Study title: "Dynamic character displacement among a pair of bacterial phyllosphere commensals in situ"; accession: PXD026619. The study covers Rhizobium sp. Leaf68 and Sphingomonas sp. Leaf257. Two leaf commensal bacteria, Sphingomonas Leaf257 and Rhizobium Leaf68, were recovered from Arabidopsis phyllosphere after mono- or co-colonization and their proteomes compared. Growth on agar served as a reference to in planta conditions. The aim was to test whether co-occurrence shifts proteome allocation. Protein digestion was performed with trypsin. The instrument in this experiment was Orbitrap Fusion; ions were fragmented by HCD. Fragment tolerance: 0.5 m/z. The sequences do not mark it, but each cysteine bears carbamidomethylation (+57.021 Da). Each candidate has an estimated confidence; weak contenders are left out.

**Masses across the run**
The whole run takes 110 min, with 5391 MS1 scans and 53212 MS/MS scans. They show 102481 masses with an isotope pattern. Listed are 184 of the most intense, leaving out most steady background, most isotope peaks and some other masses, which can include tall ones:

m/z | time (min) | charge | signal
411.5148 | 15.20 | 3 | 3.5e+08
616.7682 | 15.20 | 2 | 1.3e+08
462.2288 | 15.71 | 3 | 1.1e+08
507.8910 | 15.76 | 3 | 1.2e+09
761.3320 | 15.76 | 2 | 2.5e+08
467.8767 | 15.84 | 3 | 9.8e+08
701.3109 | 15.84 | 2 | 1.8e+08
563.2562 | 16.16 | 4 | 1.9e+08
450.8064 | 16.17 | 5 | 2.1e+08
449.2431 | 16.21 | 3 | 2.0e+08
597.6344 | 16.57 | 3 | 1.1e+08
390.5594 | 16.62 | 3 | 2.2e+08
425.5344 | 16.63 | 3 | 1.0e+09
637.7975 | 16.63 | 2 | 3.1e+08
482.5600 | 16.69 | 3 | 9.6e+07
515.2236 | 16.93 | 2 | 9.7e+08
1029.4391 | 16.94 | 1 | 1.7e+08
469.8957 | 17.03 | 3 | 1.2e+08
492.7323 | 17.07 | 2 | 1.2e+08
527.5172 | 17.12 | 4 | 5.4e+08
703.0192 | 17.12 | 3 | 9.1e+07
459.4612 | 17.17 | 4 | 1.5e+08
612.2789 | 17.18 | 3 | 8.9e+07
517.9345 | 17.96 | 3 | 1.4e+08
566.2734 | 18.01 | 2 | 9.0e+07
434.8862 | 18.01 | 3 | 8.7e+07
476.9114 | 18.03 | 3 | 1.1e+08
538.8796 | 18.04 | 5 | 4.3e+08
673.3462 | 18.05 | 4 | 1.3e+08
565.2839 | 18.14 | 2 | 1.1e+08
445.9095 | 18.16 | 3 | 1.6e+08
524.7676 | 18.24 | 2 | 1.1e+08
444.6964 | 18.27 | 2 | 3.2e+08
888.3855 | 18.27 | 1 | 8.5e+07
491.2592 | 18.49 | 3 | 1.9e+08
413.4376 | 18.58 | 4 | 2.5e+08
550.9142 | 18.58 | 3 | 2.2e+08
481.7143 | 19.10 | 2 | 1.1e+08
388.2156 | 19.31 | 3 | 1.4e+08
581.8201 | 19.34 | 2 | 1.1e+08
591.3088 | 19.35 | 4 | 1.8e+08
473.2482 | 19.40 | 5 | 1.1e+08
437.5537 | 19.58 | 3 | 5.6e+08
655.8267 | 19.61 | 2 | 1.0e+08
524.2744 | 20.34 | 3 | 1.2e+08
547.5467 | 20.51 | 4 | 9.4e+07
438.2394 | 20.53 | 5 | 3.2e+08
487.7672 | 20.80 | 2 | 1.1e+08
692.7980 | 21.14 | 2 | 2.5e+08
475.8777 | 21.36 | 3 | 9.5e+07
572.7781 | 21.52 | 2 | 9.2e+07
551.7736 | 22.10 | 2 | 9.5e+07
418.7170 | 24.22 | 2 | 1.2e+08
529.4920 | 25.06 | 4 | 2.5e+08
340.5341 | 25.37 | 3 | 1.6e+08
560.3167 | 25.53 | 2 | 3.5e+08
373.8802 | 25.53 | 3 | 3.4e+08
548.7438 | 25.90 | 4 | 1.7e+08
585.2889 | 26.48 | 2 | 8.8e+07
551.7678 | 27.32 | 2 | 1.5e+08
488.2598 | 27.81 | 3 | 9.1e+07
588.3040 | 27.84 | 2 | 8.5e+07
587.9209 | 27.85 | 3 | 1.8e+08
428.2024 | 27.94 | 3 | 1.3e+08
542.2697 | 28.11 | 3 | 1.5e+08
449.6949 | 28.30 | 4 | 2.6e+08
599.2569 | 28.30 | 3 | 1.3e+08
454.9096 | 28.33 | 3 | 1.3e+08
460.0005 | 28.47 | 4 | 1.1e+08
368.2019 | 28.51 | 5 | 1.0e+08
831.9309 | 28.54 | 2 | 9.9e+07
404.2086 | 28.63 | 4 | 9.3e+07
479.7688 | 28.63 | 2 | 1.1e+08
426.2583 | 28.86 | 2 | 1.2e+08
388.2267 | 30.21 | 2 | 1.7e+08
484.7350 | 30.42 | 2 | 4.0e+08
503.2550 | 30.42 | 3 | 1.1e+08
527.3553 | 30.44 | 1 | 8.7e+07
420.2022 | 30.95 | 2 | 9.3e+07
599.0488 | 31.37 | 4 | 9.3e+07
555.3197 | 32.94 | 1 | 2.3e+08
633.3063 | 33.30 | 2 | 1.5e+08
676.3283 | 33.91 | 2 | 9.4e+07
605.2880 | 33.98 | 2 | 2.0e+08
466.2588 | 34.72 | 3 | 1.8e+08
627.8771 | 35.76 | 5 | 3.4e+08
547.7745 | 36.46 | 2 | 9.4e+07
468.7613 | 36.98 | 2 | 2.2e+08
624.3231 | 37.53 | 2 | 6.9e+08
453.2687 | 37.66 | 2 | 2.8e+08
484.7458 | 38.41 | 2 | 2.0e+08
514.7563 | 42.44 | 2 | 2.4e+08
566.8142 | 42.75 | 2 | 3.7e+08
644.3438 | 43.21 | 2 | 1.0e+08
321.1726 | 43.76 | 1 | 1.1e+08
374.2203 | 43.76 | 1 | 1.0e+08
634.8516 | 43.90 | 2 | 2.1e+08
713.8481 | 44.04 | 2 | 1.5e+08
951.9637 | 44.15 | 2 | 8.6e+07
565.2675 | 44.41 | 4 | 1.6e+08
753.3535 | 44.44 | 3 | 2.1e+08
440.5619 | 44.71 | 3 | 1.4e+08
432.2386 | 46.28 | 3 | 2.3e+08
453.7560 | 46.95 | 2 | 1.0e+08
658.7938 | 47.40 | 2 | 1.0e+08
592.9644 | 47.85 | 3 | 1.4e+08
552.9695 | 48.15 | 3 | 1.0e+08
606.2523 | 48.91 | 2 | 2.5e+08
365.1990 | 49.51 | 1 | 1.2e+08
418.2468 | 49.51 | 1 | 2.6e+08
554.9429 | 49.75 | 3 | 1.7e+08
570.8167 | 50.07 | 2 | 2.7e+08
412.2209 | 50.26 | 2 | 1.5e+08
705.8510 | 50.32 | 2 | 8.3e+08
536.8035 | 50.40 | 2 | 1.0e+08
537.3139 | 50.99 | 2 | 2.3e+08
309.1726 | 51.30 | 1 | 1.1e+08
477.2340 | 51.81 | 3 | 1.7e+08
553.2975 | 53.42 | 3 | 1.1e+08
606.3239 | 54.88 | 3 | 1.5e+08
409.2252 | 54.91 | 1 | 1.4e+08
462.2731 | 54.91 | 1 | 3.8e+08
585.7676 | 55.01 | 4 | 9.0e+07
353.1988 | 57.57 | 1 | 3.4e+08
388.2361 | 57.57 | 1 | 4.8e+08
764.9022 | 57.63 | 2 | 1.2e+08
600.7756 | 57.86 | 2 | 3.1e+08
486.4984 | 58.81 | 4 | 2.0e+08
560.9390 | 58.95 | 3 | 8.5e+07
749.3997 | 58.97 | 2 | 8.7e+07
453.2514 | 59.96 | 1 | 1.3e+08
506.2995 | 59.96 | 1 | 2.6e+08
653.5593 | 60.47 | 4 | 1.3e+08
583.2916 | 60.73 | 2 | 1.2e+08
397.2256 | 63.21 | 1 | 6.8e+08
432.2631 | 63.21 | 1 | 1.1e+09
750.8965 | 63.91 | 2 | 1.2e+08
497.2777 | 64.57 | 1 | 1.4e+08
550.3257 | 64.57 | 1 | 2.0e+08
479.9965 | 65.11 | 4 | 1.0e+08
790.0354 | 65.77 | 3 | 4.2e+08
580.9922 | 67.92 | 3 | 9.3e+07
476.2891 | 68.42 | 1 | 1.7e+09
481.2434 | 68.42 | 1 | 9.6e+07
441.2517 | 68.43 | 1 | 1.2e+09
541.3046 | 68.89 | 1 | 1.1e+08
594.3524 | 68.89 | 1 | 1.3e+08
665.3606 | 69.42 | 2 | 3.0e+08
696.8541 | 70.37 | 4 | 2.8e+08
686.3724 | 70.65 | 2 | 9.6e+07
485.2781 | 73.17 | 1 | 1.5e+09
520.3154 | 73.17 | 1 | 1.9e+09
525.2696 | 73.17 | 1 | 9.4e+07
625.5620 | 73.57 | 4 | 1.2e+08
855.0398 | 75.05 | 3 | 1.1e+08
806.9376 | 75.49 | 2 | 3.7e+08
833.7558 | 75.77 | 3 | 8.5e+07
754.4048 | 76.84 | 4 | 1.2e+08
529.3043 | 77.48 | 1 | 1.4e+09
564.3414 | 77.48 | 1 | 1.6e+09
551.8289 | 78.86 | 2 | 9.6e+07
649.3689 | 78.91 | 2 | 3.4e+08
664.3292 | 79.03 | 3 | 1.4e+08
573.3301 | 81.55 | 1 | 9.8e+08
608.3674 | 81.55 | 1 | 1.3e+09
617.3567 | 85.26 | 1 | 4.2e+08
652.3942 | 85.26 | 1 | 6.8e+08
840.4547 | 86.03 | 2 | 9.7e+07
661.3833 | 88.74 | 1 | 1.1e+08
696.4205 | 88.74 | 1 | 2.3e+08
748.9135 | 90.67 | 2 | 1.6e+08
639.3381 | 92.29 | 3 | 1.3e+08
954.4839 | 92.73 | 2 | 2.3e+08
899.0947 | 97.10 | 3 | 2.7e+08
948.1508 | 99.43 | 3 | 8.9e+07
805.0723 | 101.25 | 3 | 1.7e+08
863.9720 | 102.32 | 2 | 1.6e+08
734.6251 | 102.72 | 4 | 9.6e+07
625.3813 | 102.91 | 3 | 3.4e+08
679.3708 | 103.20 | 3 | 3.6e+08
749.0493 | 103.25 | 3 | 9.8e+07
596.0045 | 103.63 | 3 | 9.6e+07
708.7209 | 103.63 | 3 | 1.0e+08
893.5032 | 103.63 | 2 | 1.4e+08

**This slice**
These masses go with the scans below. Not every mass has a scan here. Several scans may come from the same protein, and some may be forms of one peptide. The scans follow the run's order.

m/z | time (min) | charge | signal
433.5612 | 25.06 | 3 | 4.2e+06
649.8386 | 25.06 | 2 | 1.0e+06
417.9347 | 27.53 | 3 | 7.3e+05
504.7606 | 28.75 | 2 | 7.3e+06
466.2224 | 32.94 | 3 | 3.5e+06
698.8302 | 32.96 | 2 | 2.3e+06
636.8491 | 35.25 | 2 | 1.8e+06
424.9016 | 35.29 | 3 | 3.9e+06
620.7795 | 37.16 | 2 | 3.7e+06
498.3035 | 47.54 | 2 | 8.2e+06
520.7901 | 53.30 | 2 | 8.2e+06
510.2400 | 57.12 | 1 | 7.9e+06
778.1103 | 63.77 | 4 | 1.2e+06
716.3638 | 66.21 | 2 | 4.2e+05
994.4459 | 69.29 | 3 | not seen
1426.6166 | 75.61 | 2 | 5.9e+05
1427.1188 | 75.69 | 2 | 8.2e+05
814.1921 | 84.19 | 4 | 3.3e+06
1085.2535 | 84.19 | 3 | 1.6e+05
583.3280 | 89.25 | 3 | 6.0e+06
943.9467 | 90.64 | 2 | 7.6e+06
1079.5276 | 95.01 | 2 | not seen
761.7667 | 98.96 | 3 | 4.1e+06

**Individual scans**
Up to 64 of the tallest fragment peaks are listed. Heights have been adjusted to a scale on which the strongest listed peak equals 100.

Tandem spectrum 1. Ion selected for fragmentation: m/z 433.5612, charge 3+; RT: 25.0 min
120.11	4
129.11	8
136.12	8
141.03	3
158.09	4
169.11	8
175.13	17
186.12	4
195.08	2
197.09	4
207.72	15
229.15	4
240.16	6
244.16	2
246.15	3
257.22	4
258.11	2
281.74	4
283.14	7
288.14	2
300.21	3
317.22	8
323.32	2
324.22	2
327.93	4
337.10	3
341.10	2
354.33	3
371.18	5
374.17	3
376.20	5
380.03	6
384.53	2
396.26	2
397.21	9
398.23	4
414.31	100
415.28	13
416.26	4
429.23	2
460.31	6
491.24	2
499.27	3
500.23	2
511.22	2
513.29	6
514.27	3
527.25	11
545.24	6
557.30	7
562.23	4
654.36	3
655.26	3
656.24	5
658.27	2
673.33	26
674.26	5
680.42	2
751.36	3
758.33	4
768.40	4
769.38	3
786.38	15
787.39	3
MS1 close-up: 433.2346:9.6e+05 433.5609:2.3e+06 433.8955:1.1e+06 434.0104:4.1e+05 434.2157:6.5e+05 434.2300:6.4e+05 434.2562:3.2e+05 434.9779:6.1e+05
Peak annotations: y1-17 (158.09), y1 (175.13), y4^2 (207.72), y2-17 (229.15), y2 (246.15), b3 (288.14), y3-17 (300.21), y3 (317.22), y4-18 (396.26), y4-17 (397.21), y4 (414.31), y4 M+1 (415.28), y5 (513.29), y5 M+1 (514.27), b5-18 or b10^2 (527.25), b5 (545.24), b6 (673.33), b6 M+1 (674.26), b7-18 (768.40), b7 (786.38), b7 M+1 (787.39)
Rank 1: DGDKEQIVPAAR
Estimated confidence: 0.99

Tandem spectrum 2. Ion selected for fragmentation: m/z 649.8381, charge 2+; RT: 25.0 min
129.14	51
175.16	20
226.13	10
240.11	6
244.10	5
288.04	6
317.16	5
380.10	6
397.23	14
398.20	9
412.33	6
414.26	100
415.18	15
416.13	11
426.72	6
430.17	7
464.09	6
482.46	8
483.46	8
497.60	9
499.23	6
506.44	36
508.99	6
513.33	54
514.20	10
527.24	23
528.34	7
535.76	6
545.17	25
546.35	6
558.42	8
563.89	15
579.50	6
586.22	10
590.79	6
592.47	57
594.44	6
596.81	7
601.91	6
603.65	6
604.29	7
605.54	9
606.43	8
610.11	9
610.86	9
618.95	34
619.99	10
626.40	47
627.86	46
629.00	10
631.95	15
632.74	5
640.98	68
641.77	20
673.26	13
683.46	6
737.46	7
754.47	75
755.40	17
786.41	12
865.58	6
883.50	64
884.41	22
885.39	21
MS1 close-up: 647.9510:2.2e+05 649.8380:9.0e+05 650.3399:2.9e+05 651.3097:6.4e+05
Same neutral mass as scan 1, in a different charge state and at about the same time. Recurring here: scan 1's b3, b5, b6, b7, y1, y3, y4 and y5.
Peak annotations: y1 (175.16), b3 (288.04), y3 (317.16), y4-17 (397.23), y4 (414.26), y4 M+1 (415.18), y9^2 (506.44), y5 (513.33), y5 M+1 (514.20), b5-18 (527.24), b5 (545.17), b5 M+1 (546.35), y10^2 (563.89), y11^2 (592.47), y6 (626.40), parent-18^2 (640.98), b6 (673.26), y7-17 (737.46), y7 (754.47), y7 M+1 (755.40), b7 (786.41), y8-18 (865.58), y8 (883.50), y8 M+1 (884.41)
Rank 1: DGDKEQIVPAAR
Estimated confidence: 0.99

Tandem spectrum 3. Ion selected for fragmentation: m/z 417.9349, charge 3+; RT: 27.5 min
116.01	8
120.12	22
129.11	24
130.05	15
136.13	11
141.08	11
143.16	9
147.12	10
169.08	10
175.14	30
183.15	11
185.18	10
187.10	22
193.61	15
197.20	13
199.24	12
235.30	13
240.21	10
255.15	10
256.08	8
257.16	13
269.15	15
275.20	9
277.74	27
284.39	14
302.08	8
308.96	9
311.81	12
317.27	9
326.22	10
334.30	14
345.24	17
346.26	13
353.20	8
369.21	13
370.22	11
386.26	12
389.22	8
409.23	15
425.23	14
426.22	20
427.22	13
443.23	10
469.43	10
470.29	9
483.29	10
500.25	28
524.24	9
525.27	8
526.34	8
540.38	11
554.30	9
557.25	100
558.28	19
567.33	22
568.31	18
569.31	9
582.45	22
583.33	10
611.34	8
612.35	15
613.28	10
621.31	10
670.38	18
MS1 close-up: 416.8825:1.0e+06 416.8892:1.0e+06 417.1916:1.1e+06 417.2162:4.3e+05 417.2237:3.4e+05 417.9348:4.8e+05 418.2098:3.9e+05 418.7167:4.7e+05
Peak annotations: b2^2 (129.11), y1 (175.14), b4^2 (235.30), b2-17 (240.21), b2 (257.16), b3-17 (353.20), y3-17 (369.21), y3 (386.26), y4-17 (426.22), y4 (443.23), b4 (469.43), y5 (500.25), y6 (557.25), y6 M+1 (558.28), b5 (582.45), b5 M+1 (583.33), y7 (670.38)
Rank 1: KKIVILGGGPNR
Estimated confidence: 0.99

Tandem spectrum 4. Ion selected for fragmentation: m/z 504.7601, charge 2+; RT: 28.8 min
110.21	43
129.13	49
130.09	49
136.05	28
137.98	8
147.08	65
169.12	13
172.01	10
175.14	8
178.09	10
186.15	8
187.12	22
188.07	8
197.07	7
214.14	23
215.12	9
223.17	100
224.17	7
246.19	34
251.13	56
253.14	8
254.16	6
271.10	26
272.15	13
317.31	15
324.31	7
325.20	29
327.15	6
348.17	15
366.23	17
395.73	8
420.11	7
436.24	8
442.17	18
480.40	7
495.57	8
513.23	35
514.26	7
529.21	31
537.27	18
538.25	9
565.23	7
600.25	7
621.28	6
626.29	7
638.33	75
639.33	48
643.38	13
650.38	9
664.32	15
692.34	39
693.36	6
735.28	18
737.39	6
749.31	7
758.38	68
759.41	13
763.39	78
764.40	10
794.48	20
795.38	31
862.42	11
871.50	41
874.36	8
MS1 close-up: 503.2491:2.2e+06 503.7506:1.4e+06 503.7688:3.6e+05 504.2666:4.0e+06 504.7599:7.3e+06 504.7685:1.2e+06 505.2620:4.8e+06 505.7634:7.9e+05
Peak annotations: y1-18 (129.13), Imm-Y (136.05), y1 (147.08), a2 (223.17), y2 (246.19), b2 (251.13), y3 (317.31), b3-18 (348.17), b3 (366.23), y7^2 (436.24), y4 (480.40), parent-18^2 (495.57), b4 (529.21), y5-17 (626.29), y5 (643.38), a5 (664.32), b5 (692.34), b5 M+1 (693.36), y6 (758.38), y6 M+1 (759.41), b6 (763.39), b6 M+1 (764.40), b7 (862.42), y7 (871.50)
Rank 1: HIDYYAVK
Estimated confidence: 0.99

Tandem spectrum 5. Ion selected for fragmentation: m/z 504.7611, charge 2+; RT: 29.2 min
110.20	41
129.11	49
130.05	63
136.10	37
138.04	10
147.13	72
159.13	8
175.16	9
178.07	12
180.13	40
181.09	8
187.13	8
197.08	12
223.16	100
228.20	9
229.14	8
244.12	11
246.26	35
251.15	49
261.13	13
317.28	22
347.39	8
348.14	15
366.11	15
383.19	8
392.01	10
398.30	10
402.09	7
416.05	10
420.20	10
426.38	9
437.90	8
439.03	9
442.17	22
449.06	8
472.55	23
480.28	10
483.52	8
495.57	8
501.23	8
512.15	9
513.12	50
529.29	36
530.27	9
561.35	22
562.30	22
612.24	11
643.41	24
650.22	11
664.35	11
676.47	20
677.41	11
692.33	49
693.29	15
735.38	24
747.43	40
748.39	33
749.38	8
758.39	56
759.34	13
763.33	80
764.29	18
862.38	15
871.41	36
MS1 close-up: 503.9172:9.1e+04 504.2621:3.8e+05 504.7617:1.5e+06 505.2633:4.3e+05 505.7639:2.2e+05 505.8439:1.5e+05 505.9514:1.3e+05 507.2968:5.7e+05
Same precursor as scan 4 and at about the same time. The peaks in common include scan 4's b7, y1, y2, y3, y4, y5, y6 and y7.
Peak annotations: y1-18 (129.11), Imm-Y (136.10), y1 (147.13), a2 (223.16), y2-18 (228.20), y2 (246.26), b2 (251.15), y3 (317.28), b3-18 (348.14), b3 (366.11), y4 (480.28), a4 (501.23), b4 (529.29), b4 M+1 (530.27), y5 (643.41), a5 (664.35), b5 (692.33), b5 M+1 (693.29), a6 (735.38), y6 (758.39), y6 M+1 (759.34), b6 (763.33), b6 M+1 (764.29), b7 (862.38), y7 (871.41)
Rank 1: HIDYYAVK
Estimated confidence: 0.99

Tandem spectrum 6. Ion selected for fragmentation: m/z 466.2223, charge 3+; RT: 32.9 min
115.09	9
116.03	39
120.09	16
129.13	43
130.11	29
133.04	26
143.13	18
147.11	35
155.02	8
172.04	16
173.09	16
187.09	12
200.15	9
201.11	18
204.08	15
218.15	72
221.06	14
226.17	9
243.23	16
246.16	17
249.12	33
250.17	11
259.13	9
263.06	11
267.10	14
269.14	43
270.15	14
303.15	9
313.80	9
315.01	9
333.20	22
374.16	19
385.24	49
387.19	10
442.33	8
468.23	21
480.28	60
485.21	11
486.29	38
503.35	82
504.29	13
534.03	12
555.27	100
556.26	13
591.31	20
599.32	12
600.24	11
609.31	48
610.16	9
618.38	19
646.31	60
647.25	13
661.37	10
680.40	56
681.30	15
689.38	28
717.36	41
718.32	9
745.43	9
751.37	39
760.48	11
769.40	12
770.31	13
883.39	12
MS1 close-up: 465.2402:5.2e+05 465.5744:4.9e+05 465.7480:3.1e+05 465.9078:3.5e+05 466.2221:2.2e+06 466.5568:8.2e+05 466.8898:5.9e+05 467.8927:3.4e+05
Peak annotations: Imm-F (120.09), a1 or y1-18 (129.13), y1 (147.11), y2-18 (200.15), y2-17 (201.11), y2 (218.15), y3 (333.20), b3 (385.24), b4-18 (468.23), y4 (480.28), b4 (486.29), y5-18 (591.31), y5 (609.31), y5 M+1 (610.16), b5 (646.31), b5 M+1 (647.25), y6 (680.40), y6 M+1 (681.30), b6 (717.36), b6 M+1 (718.32), y7 (751.37)
Rank 1: RIDTCAAEFDAK
Estimated confidence: 0.99

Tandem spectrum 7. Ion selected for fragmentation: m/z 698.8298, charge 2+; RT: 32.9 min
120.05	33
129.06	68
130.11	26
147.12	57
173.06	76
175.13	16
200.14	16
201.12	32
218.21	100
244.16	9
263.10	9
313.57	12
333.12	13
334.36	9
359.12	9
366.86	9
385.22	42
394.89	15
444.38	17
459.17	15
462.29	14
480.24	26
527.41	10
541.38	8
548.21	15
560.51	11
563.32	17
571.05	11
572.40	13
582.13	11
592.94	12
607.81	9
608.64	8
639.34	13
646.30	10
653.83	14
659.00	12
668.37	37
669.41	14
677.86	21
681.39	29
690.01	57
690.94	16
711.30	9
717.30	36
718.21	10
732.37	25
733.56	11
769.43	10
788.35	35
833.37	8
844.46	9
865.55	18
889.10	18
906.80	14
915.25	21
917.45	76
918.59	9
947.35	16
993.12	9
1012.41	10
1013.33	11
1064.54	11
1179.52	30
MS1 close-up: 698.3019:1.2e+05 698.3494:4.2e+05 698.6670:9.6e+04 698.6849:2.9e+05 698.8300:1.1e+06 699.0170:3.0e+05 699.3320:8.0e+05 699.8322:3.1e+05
The same neutral mass as scan 6, in a different charge state and at about the same time. Shared peaks include that scan's b3, b5, b6, y1, y2, y3 and y4.
Peak annotations: Imm-F (120.05), a1 or y1-18 (129.06), y1 (147.12), y2-18 (200.14), y2-17 (201.12), y2 (218.21), y3 (333.12), b3 (385.22), b7^2 (394.89), y4 (480.24), b5 (646.30), parent-18^2 (690.01), b6 (717.30), b6 M+1 (718.21), b7 (788.35), b8 (917.45), b8 M+1 (918.59), y9 (1012.41), b9 (1064.54), b10 (1179.52)
Rank 1: RIDTCAAEFDAK
Estimated confidence: 0.99

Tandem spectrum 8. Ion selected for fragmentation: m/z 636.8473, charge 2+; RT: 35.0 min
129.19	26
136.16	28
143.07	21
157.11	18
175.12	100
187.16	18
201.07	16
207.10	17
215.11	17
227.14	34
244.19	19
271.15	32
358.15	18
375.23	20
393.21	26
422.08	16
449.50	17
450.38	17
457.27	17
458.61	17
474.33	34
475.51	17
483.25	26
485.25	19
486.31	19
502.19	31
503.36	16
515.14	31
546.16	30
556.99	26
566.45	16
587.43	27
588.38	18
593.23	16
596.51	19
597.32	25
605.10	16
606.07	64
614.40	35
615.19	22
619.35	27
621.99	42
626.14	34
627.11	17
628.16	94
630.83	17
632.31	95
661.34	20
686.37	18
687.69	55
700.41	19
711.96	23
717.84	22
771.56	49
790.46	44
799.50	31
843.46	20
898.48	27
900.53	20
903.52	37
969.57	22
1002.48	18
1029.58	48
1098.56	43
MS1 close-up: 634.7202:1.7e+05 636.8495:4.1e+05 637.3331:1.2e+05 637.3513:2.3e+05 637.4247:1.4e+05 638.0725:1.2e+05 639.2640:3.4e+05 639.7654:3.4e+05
Peak annotations: y1-18 (157.11), y1 (175.12), b2-17 (227.14), b2 (244.19), y3-17 (358.15), y3 (375.23), y4-17 (457.27), y4 (474.33), b4-17 (485.25), b4 (502.19), y5 (587.43), parent-18^2 (628.16), b6 (686.37), y6 (700.41), y7 (771.56), b7 (799.50), b8 (898.48), y8 (900.53), b9 (969.57), y9 (1029.58), b10 (1098.56)
Rank 1: SREEALIVAER
Estimated confidence: 0.99

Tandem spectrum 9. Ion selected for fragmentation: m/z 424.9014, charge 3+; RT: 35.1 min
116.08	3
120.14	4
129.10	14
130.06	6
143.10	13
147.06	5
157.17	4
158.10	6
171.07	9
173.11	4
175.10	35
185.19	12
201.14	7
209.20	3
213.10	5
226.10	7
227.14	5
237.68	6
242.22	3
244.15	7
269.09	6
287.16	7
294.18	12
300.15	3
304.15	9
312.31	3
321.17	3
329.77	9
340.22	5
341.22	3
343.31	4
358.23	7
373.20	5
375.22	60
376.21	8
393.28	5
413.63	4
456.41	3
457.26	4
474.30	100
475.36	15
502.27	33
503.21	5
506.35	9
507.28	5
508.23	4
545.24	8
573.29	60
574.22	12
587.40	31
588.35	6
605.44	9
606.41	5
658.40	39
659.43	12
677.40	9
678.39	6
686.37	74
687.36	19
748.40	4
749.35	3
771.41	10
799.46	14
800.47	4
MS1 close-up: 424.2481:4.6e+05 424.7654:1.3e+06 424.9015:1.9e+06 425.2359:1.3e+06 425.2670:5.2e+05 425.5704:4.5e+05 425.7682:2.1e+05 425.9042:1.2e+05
Same neutral mass as scan 8, at another charge and at about the same time. Recurring here: that scan's b4, b6, b7, y1, y3, y4, y5 and y7.
Peak annotations: y1-18 (157.17), y1-17 (158.10), y1 (175.10), b2-18 (226.10), y4^2 (237.68), b2 (244.15), y5^2 (294.18), y2 (304.15), y3-17 (358.23), b3 (373.20), y3 (375.22), y3 M+1 (376.21), y4-17 (457.26), y4 (474.30), y4 M+1 (475.36), b4 (502.27), b4 M+1 (503.21), y9-18^2 (506.35), b5 (573.29), b5 M+1 (574.22), y5 (587.40), y5 M+1 (588.35), b6 (686.37), b6 M+1 (687.36), y7 (771.41), b7 (799.46), b7 M+1 (800.47)
Rank 1: SREEALIVAER
Estimated confidence: 0.99

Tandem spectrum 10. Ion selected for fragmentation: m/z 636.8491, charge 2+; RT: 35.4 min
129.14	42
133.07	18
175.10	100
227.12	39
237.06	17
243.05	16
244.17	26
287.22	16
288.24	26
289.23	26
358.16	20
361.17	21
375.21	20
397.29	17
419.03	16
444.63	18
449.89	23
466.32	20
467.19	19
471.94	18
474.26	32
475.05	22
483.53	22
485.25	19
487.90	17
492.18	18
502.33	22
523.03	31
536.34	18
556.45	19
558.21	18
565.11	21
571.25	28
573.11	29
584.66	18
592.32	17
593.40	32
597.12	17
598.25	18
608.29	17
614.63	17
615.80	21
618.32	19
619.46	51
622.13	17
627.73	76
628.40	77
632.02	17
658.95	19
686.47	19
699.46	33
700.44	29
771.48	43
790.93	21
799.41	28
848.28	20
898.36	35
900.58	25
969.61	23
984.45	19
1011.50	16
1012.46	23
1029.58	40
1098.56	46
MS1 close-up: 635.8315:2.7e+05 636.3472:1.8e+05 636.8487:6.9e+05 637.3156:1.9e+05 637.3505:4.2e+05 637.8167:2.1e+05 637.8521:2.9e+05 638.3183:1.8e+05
The same neutral mass as scan 9, at another charge and at about the same time. Recurring here: that scan's b2, b4, b6, b7, y1, y3, y4 and y7.
Peak annotations: y1 (175.10), b2-17 (227.12), b2 (244.17), y2-17 or b5^2 (287.22), y3-17 (358.16), y3 (375.21), y4 (474.26), b4-17 (485.25), b4 (502.33), y10^2 (593.40), parent-18^2 (627.73), b6 (686.47), y6 (700.44), y7 (771.48), b7 (799.41), b8 (898.36), y8 (900.58), b9 (969.61), y9-18 (1011.50), y9 (1029.58), b10 (1098.56)
Rank 1: SREEALIVAER
Estimated confidence: 0.99

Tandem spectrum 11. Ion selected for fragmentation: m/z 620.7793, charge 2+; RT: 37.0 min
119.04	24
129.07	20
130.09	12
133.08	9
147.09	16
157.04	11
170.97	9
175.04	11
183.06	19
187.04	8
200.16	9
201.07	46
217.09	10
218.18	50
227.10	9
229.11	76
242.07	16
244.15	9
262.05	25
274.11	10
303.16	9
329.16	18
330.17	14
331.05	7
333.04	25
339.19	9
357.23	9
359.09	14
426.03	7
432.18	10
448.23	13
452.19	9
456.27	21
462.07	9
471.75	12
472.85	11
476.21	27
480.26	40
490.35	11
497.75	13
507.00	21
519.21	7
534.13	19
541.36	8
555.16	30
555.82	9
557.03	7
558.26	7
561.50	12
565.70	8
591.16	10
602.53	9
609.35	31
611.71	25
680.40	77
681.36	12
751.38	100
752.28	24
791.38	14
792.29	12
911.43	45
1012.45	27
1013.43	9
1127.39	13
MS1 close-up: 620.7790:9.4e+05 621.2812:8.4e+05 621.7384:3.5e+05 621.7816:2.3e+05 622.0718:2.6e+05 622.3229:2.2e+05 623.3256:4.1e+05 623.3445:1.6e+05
Relative to scan 7, this peptide measures about 156.10 Da lighter. The peaks in common include scan 7's y1, y2, y4 and y9. Shifted by that mass: scan 7's b3 to 229.11 (b2 here), b5 to 490.35 (b4 here).
Peak annotations: y1-18 (129.07), y1 (147.09), y2-18 (200.16), a2 (201.07), y2 (218.18), b2 (229.11), b3 (330.17), y8^2 (456.27), y4 (480.26), b4 (490.35), y9^2 (507.00), y5 (609.35), parent-18^2 (611.71), y6 (680.40), y6 M+1 (681.36), y7 (751.38), y7 M+1 (752.28), y8 (911.43), y9 (1012.45), y9 M+1 (1013.43), y10 (1127.39)
Rank 1: IDTCAAEFDAK
Estimated confidence: 0.99

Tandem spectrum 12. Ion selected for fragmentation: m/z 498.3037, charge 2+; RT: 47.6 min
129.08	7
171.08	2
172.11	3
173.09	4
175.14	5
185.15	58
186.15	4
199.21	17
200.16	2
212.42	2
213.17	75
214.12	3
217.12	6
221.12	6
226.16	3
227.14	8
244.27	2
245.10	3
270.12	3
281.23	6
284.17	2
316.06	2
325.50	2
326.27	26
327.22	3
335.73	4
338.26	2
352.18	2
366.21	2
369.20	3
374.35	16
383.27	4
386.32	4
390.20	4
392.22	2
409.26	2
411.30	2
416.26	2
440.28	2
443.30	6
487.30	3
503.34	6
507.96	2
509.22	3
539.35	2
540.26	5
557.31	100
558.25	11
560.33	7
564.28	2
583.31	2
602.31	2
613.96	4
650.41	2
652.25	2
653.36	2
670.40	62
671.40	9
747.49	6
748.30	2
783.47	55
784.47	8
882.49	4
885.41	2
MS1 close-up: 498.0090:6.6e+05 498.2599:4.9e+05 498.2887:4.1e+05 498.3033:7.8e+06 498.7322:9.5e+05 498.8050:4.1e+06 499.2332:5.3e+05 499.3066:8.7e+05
Relative to scan 3, this peptide measures about 256.19 Da lighter. The peaks in common include that scan's y1, y3, y4, y6 and y7. Moved by the same mass: that scan's b4 to 213.17 (b2 here), b5 to 326.27 (b3 here).
Peak annotations: y1 (175.14), a2 (185.15), b2 (213.17), b3 (326.27), y7^2 (335.73), y3-17 (369.20), y3 (386.32), a4 (411.30), y4 (443.30), y6-17 (540.26), y6 (557.31), y6 M+1 (558.25), y7 (670.40), y7 M+1 (671.40), y8 (783.47), y8 M+1 (784.47), y9 (882.49)
Rank 1: IVILGGGPNR
Estimated confidence: 0.99

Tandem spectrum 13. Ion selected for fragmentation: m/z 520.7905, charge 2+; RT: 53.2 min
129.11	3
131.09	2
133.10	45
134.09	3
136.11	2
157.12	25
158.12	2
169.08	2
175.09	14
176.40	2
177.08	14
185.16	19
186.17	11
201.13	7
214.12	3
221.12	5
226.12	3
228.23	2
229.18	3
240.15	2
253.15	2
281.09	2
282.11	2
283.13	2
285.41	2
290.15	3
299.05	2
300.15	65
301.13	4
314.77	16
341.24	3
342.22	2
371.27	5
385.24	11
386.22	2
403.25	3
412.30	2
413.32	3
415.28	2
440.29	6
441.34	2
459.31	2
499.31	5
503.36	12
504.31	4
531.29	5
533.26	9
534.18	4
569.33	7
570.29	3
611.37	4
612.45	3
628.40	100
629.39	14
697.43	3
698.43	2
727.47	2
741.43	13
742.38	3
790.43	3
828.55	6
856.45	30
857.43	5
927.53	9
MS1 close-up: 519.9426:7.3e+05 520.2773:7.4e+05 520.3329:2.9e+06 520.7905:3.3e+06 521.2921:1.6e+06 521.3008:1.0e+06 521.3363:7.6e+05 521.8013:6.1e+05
Peak annotations: a2 or y1-18 (157.12), y1 (175.09), b2 (185.16), b3-18 (282.11), y2 (290.15), b3 (300.15), y5^2 (314.77), y6^2 (371.27), y3-18 or a4 (385.24), y3 (403.25), b4 (413.32), y4 (531.29), y5-17 (611.37), y5 (628.40), y5 M+1 (629.39), y6 (741.43), y6 M+1 (742.38), y7 (856.45), y7 M+1 (857.43), y8 (927.53)
Rank 1: LADLPQIDR
Estimated confidence: 0.99

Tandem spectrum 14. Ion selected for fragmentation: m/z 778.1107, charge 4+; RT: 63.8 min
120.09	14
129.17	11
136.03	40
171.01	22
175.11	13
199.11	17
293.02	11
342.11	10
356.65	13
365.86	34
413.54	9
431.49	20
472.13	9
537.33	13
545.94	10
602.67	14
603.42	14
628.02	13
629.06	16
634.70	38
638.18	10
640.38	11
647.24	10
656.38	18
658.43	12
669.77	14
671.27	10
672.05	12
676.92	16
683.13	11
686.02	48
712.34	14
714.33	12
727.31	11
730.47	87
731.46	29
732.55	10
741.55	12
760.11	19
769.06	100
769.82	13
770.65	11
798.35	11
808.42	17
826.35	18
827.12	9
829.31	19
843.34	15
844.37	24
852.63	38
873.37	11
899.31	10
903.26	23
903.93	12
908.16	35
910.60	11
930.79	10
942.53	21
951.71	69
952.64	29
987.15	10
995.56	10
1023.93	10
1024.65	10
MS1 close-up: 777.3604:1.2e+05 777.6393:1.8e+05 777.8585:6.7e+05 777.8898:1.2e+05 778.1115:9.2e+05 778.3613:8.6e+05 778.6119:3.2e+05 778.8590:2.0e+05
Peak annotations: Imm-F (120.09), Imm-Y (136.03), b2 (199.11), y6^2 (365.86), y3 (431.49), y17^3 (634.70), b5 (656.38), y12^2 (686.02), y6 (730.47), y6 M+1 (731.46), b7-18 (826.35), b7 (844.37), y15^2 (852.63), y16^2 (903.26), y17^2 (951.71), y18^2 (987.15)
Rank 1: TPYMYSTYEAPTFGEPEDEAVPSDRKK selected as M+1
Estimated confidence: 0.90

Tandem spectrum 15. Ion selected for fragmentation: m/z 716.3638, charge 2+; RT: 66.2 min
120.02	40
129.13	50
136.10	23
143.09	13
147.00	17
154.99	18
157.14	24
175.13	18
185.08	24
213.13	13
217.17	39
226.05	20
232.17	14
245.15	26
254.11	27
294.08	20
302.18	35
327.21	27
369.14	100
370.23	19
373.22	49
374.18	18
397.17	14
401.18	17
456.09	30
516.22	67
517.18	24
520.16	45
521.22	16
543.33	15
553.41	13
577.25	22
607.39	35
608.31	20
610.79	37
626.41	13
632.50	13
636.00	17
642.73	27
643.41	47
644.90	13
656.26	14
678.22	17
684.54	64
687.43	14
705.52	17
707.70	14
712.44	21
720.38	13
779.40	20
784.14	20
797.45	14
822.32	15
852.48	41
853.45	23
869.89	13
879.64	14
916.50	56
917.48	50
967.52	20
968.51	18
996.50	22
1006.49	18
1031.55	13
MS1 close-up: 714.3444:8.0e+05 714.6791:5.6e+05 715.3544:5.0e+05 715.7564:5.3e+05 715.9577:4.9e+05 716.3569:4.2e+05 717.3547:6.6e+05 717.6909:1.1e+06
Peak annotations: y1-18 (129.13), y1 (147.00), a2 (217.17), b2 (245.15), y2 (294.08), b3 (302.18), a4 (373.22), b4 (401.18), b5 (516.22), b5 M+1 (517.18), y4 (520.16), y4 M+1 (521.22), y5 (607.39), b7 (712.44), y6 (720.38), a8 (797.45), y8 (916.50), y9 (1031.55)
Rank 1: FPGVDPVLSPEM[Oxidation]K
Estimated confidence: 0.99

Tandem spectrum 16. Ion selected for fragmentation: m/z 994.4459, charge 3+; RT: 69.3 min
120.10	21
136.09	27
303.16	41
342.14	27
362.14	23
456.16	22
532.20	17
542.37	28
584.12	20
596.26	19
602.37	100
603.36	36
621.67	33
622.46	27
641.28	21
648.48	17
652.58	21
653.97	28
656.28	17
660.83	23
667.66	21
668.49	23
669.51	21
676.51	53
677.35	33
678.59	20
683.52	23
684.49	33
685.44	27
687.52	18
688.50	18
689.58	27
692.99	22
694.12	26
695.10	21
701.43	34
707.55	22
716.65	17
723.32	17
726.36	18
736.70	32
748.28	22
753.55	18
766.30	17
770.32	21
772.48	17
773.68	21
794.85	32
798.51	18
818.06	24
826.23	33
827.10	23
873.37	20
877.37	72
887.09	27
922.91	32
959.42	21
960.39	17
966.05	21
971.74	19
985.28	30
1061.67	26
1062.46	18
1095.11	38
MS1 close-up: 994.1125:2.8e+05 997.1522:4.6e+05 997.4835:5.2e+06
Peak annotations: Imm-F (120.10), Imm-Y (136.09), y2 (303.16), b3 (362.14), y5 (602.37), y5 M+1 (603.36), b5 (656.28), y6 (701.43), y7 (772.48), y17^2 (922.91)
Rank 1: TPYMYSTYEAPTFGEPEDEAVPSDRK selected as M+1
Estimated confidence: 0.90

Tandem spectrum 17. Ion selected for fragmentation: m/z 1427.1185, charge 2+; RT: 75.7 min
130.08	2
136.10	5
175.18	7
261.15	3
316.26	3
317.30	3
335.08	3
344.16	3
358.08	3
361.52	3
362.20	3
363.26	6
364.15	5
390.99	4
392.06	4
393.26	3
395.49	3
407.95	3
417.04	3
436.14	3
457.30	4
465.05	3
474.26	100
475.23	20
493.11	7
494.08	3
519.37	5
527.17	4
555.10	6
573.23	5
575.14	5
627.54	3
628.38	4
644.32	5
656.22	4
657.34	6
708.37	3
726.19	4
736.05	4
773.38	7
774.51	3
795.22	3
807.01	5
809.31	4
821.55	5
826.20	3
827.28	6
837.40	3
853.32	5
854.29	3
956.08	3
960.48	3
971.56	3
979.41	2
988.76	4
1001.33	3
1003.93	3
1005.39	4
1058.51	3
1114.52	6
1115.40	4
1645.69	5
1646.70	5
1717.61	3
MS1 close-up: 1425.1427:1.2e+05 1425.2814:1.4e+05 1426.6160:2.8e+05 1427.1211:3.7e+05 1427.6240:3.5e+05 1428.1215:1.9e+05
Peak annotations: Imm-Y (136.10), y1 (175.18), b3-18 (344.16), b3 (362.20), y4 (474.26), b4 (493.11), y5 (573.23), a5 (628.38), y6 (644.32), b5 (656.22), y7 (773.38), y7 M+1 (774.51), a8 (979.41), y10 (1114.52), y10 M+1 (1115.40), y15 (1645.69), y15 M+1 (1646.70)
Rank 1: TPYMYSTYEAPTFGEPEDEAVPSDR selected as M+1
Estimated confidence: 0.99

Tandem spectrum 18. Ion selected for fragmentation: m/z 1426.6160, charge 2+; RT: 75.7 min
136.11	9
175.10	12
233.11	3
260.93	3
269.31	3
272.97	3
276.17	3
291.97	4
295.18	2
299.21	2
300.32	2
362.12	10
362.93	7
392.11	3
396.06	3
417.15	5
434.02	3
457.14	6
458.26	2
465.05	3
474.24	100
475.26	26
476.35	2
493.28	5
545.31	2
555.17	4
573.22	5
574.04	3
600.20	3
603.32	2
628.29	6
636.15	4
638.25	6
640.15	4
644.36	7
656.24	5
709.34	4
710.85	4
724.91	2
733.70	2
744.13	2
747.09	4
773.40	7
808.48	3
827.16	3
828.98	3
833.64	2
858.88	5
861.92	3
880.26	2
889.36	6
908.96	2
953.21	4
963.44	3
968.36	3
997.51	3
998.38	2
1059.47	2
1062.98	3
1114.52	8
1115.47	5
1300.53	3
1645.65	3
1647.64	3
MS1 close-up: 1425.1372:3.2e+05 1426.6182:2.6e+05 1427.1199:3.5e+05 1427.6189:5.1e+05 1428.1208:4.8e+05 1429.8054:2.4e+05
Peak annotations: Imm-Y (136.11), y1 (175.10), b3 (362.12), y4-17 (457.14), y4-17 M+1 (458.26), y4 (474.24), b4 (493.28), y5 (573.22), y5 M+1 (574.04), a5 (628.29), b5-18 (638.25), y6 (644.36), b5 (656.24), y7 (773.40), y16^2 (858.88), y10 (1114.52), y10 M+1 (1115.47), y12 (1300.53), y15 (1645.65)
Rank 1: TPYMYSTYEAPTFGEPEDEAVPSDR
Estimated confidence: 0.99

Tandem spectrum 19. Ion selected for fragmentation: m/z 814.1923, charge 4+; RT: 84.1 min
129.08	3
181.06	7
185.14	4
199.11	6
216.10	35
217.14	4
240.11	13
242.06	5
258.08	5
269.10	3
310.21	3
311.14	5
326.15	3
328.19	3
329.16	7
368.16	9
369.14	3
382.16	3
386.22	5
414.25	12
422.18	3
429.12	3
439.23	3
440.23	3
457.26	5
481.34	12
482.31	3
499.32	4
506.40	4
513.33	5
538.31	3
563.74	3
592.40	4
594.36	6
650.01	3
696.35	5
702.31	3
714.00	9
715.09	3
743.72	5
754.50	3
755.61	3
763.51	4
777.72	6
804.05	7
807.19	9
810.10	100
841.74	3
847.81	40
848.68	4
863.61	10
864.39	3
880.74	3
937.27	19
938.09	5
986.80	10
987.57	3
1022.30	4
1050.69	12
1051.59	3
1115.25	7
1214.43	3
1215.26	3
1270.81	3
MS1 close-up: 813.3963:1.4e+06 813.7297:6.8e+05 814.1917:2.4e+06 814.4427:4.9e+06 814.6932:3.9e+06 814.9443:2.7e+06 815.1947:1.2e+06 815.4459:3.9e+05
Relative to scan 2, this peptide measures about 1955.08 Da heavier. Shared peaks include scan 2's y4, y5, y7, y9^2 and y11^2.
Peak annotations: b2-17 (199.11), b2 (216.10), b3-18 (311.14), b3 (329.16), b4-18 (368.16), b4 (386.22), y4 (414.25), b5-18 (439.23), b5-17 (440.23), b5 (457.26), y9^2 (506.40), y5 (513.33), y11^2 (592.40), b8-18 (696.35), y13^2 (714.00), y7 (754.50), y14^2 (763.51), y15^2 (807.19), y24^3 (847.81), y16^2 (863.61), y17^2 (937.27), y18^2 (986.80), y19^2 (1022.30), y20^2 (1050.69), y21^2 (1115.25), y24^2 (1270.81)
Rank 1: SQLGAGTVLPTEGAVFISVKDGDKEQIVPAAR
Estimated confidence: 0.99

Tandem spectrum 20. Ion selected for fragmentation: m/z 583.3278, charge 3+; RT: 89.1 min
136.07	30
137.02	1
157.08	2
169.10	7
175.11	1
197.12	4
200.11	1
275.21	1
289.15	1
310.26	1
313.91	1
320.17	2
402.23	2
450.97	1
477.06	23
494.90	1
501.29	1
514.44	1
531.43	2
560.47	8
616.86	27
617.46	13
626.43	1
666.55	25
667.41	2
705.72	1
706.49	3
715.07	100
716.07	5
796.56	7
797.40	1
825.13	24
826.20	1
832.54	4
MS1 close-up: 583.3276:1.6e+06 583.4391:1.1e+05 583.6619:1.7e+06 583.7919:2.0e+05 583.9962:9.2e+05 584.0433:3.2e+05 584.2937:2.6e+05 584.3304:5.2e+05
Peak annotations: Imm-Y (136.07), y13^3 (477.06), y10^2 (560.47), y11^2 (616.86), y12^2 (666.55), y13^2 (715.07), y14^2 (796.56), y15^2 (825.13), y8 (832.54)
Rank 1: VGYPVLMRPSFVLGGR
Estimated confidence: 0.99

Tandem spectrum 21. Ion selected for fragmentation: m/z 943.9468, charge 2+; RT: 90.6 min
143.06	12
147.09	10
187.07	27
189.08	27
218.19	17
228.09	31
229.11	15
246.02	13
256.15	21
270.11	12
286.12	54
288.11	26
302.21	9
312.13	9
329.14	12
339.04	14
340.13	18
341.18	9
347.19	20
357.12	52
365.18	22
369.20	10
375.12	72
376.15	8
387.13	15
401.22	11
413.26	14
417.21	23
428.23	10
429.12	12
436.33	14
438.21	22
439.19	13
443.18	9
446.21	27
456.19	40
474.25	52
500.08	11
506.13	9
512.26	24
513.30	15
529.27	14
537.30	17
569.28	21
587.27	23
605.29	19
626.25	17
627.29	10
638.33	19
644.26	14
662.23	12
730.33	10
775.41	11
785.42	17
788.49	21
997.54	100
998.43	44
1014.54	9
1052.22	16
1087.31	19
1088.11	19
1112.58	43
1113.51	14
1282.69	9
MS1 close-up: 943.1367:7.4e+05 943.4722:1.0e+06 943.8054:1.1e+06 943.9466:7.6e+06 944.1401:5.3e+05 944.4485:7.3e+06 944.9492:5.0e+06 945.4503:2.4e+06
Peak annotations: y1 (147.09), b2 (189.08), y2 (218.19), b3-18 (228.09), b3 (246.02), a4 or y3-18 (347.19), b4-18 (357.12), y3 (365.18), b4 (375.12), b4 M+1 (376.15), y4 (436.33), a5 (446.21), b5-18 (456.19), b5 (474.25), y5 (537.30), b6-18 (587.27), b6 (605.29), y6 (638.33), b7-18 (644.26), b7 (662.23), b8 (775.41), y7 (785.42), y9 (997.54), y9 M+1 (998.43), y10 (1112.58), y10 M+1 (1113.51), y12 (1282.69)
Rank 1: STGEVMGIDPDFTTAFAK
Estimated confidence: 0.99

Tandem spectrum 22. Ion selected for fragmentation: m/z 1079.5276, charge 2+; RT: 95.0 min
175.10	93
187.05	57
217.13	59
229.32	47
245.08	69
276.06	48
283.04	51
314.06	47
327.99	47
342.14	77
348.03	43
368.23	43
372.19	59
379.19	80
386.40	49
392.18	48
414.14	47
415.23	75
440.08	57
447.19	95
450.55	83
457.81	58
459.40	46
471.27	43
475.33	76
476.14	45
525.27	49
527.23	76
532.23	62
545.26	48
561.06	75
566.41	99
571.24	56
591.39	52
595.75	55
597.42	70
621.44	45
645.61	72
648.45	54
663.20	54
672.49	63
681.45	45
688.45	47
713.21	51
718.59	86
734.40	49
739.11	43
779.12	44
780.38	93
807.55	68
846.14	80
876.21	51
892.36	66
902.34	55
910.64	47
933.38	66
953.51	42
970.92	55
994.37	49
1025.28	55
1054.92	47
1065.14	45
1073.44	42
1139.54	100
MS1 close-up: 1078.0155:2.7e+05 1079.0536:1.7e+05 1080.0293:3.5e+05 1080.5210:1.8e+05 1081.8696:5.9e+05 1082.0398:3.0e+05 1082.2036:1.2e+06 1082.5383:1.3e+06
Peak annotations: y1 (175.10), a2 (217.13), b2 (245.08), b5 (532.23), y4 (566.41), b6-18 (571.24), y5 (681.45), y11 (1139.54)
Rank 1: MLSEAGFAIVATGGTADYLDR
Estimated confidence: 0.75

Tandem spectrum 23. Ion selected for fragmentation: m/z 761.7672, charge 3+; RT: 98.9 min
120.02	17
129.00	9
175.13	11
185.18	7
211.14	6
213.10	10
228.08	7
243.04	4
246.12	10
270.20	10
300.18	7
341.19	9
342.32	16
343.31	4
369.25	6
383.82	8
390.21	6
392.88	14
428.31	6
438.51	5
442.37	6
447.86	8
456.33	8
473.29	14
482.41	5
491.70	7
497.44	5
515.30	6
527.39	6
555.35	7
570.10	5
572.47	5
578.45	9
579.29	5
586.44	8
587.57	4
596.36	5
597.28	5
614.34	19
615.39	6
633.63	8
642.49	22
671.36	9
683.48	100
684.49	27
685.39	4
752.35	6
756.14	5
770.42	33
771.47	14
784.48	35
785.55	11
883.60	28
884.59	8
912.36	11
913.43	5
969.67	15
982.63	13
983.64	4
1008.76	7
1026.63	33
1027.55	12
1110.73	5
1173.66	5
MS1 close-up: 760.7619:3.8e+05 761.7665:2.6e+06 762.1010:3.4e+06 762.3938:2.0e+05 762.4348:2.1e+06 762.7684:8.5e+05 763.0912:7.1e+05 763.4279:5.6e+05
Peak annotations: Imm-F (120.02), y1 (175.13), y2 (246.12), y3-18 (341.19), y6^2 or y3-17 (342.32), y7^2 (392.88), b9^2 (442.37), y4-17 (456.33), y4 (473.29), b5 (515.30), y11-18^2 (578.45), y5 (586.44), b6-18 (596.36), b6 (614.34), b6 M+1 (615.39), y12-18^2 (642.49), b7 (671.36), y6 (683.48), y6 M+1 (684.49), b8-18 (752.35), b8 (770.42), b8 M+1 (771.47), y7 (784.48), y7 M+1 (785.55), b9 (883.60), b9 M+1 (884.59), y9 (969.67), b10 (982.63), b10 M+1 (983.64), y10 (1026.63), y10 M+1 (1027.55), b11 (1110.73), y11 (1173.66)
Rank 1: SKGELVGVIVQFGGQTPLNLAR
Estimated confidence: 0.99

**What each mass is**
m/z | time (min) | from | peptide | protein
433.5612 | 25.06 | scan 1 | DGDKEQIVPAAR | carB
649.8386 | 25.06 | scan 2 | DGDKEQIVPAAR | carB
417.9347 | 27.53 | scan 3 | KKIVILGGGPNR | carB
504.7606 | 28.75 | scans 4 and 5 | HIDYYAVK | carB
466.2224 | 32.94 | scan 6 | RIDTCAAEFDAK | carB
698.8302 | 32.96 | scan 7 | RIDTCAAEFDAK | carB
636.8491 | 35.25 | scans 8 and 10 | SREEALIVAER | carB
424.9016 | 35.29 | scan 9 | SREEALIVAER | carB
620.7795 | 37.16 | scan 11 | IDTCAAEFDAK | carB
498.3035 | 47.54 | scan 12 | IVILGGGPNR | carB
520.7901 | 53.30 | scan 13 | LADLPQIDR | carB
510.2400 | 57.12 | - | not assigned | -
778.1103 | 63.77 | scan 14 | TPYMYSTYEAPTFGEPEDEAVPSDRKK selected as M+1 | carB
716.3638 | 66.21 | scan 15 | FPGVDPVLSPEM[Oxidation]K | carB
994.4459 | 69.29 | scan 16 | TPYMYSTYEAPTFGEPEDEAVPSDRK selected as M+1 | carB
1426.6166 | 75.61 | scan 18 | TPYMYSTYEAPTFGEPEDEAVPSDR | carB
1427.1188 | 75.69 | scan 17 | TPYMYSTYEAPTFGEPEDEAVPSDR selected as M+1 | carB
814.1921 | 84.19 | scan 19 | SQLGAGTVLPTEGAVFISVKDGDKEQIVPAAR | carB
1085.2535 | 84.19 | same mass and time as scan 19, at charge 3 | SQLGAGTVLPTEGAVFISVKDGDKEQIVPAAR | carB
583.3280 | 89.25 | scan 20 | VGYPVLMRPSFVLGGR | carB
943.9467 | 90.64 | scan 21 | STGEVMGIDPDFTTAFAK | carB
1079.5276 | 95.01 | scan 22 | MLSEAGFAIVATGGTADYLDR (uncertain) | carB, if the peptide is right
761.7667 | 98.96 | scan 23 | SKGELVGVIVQFGGQTPLNLAR | carB

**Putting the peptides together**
- Scans 1, 2, 3, 4, 5, 6, 7, 8, 9, 10, 11, 12, 13, 14, 15, 16, 17, 18, 19, 20, 21 and 23: 16 peptides of Carbamoyl phosphate synthase large chain (carB, A0A147J9B3, Sphingomonas sanguinis). These scans cover residues 554-602, 666-687, 732-758, 909-925 and 934-996 of its 1110 residues. Scan 22 may belong here too.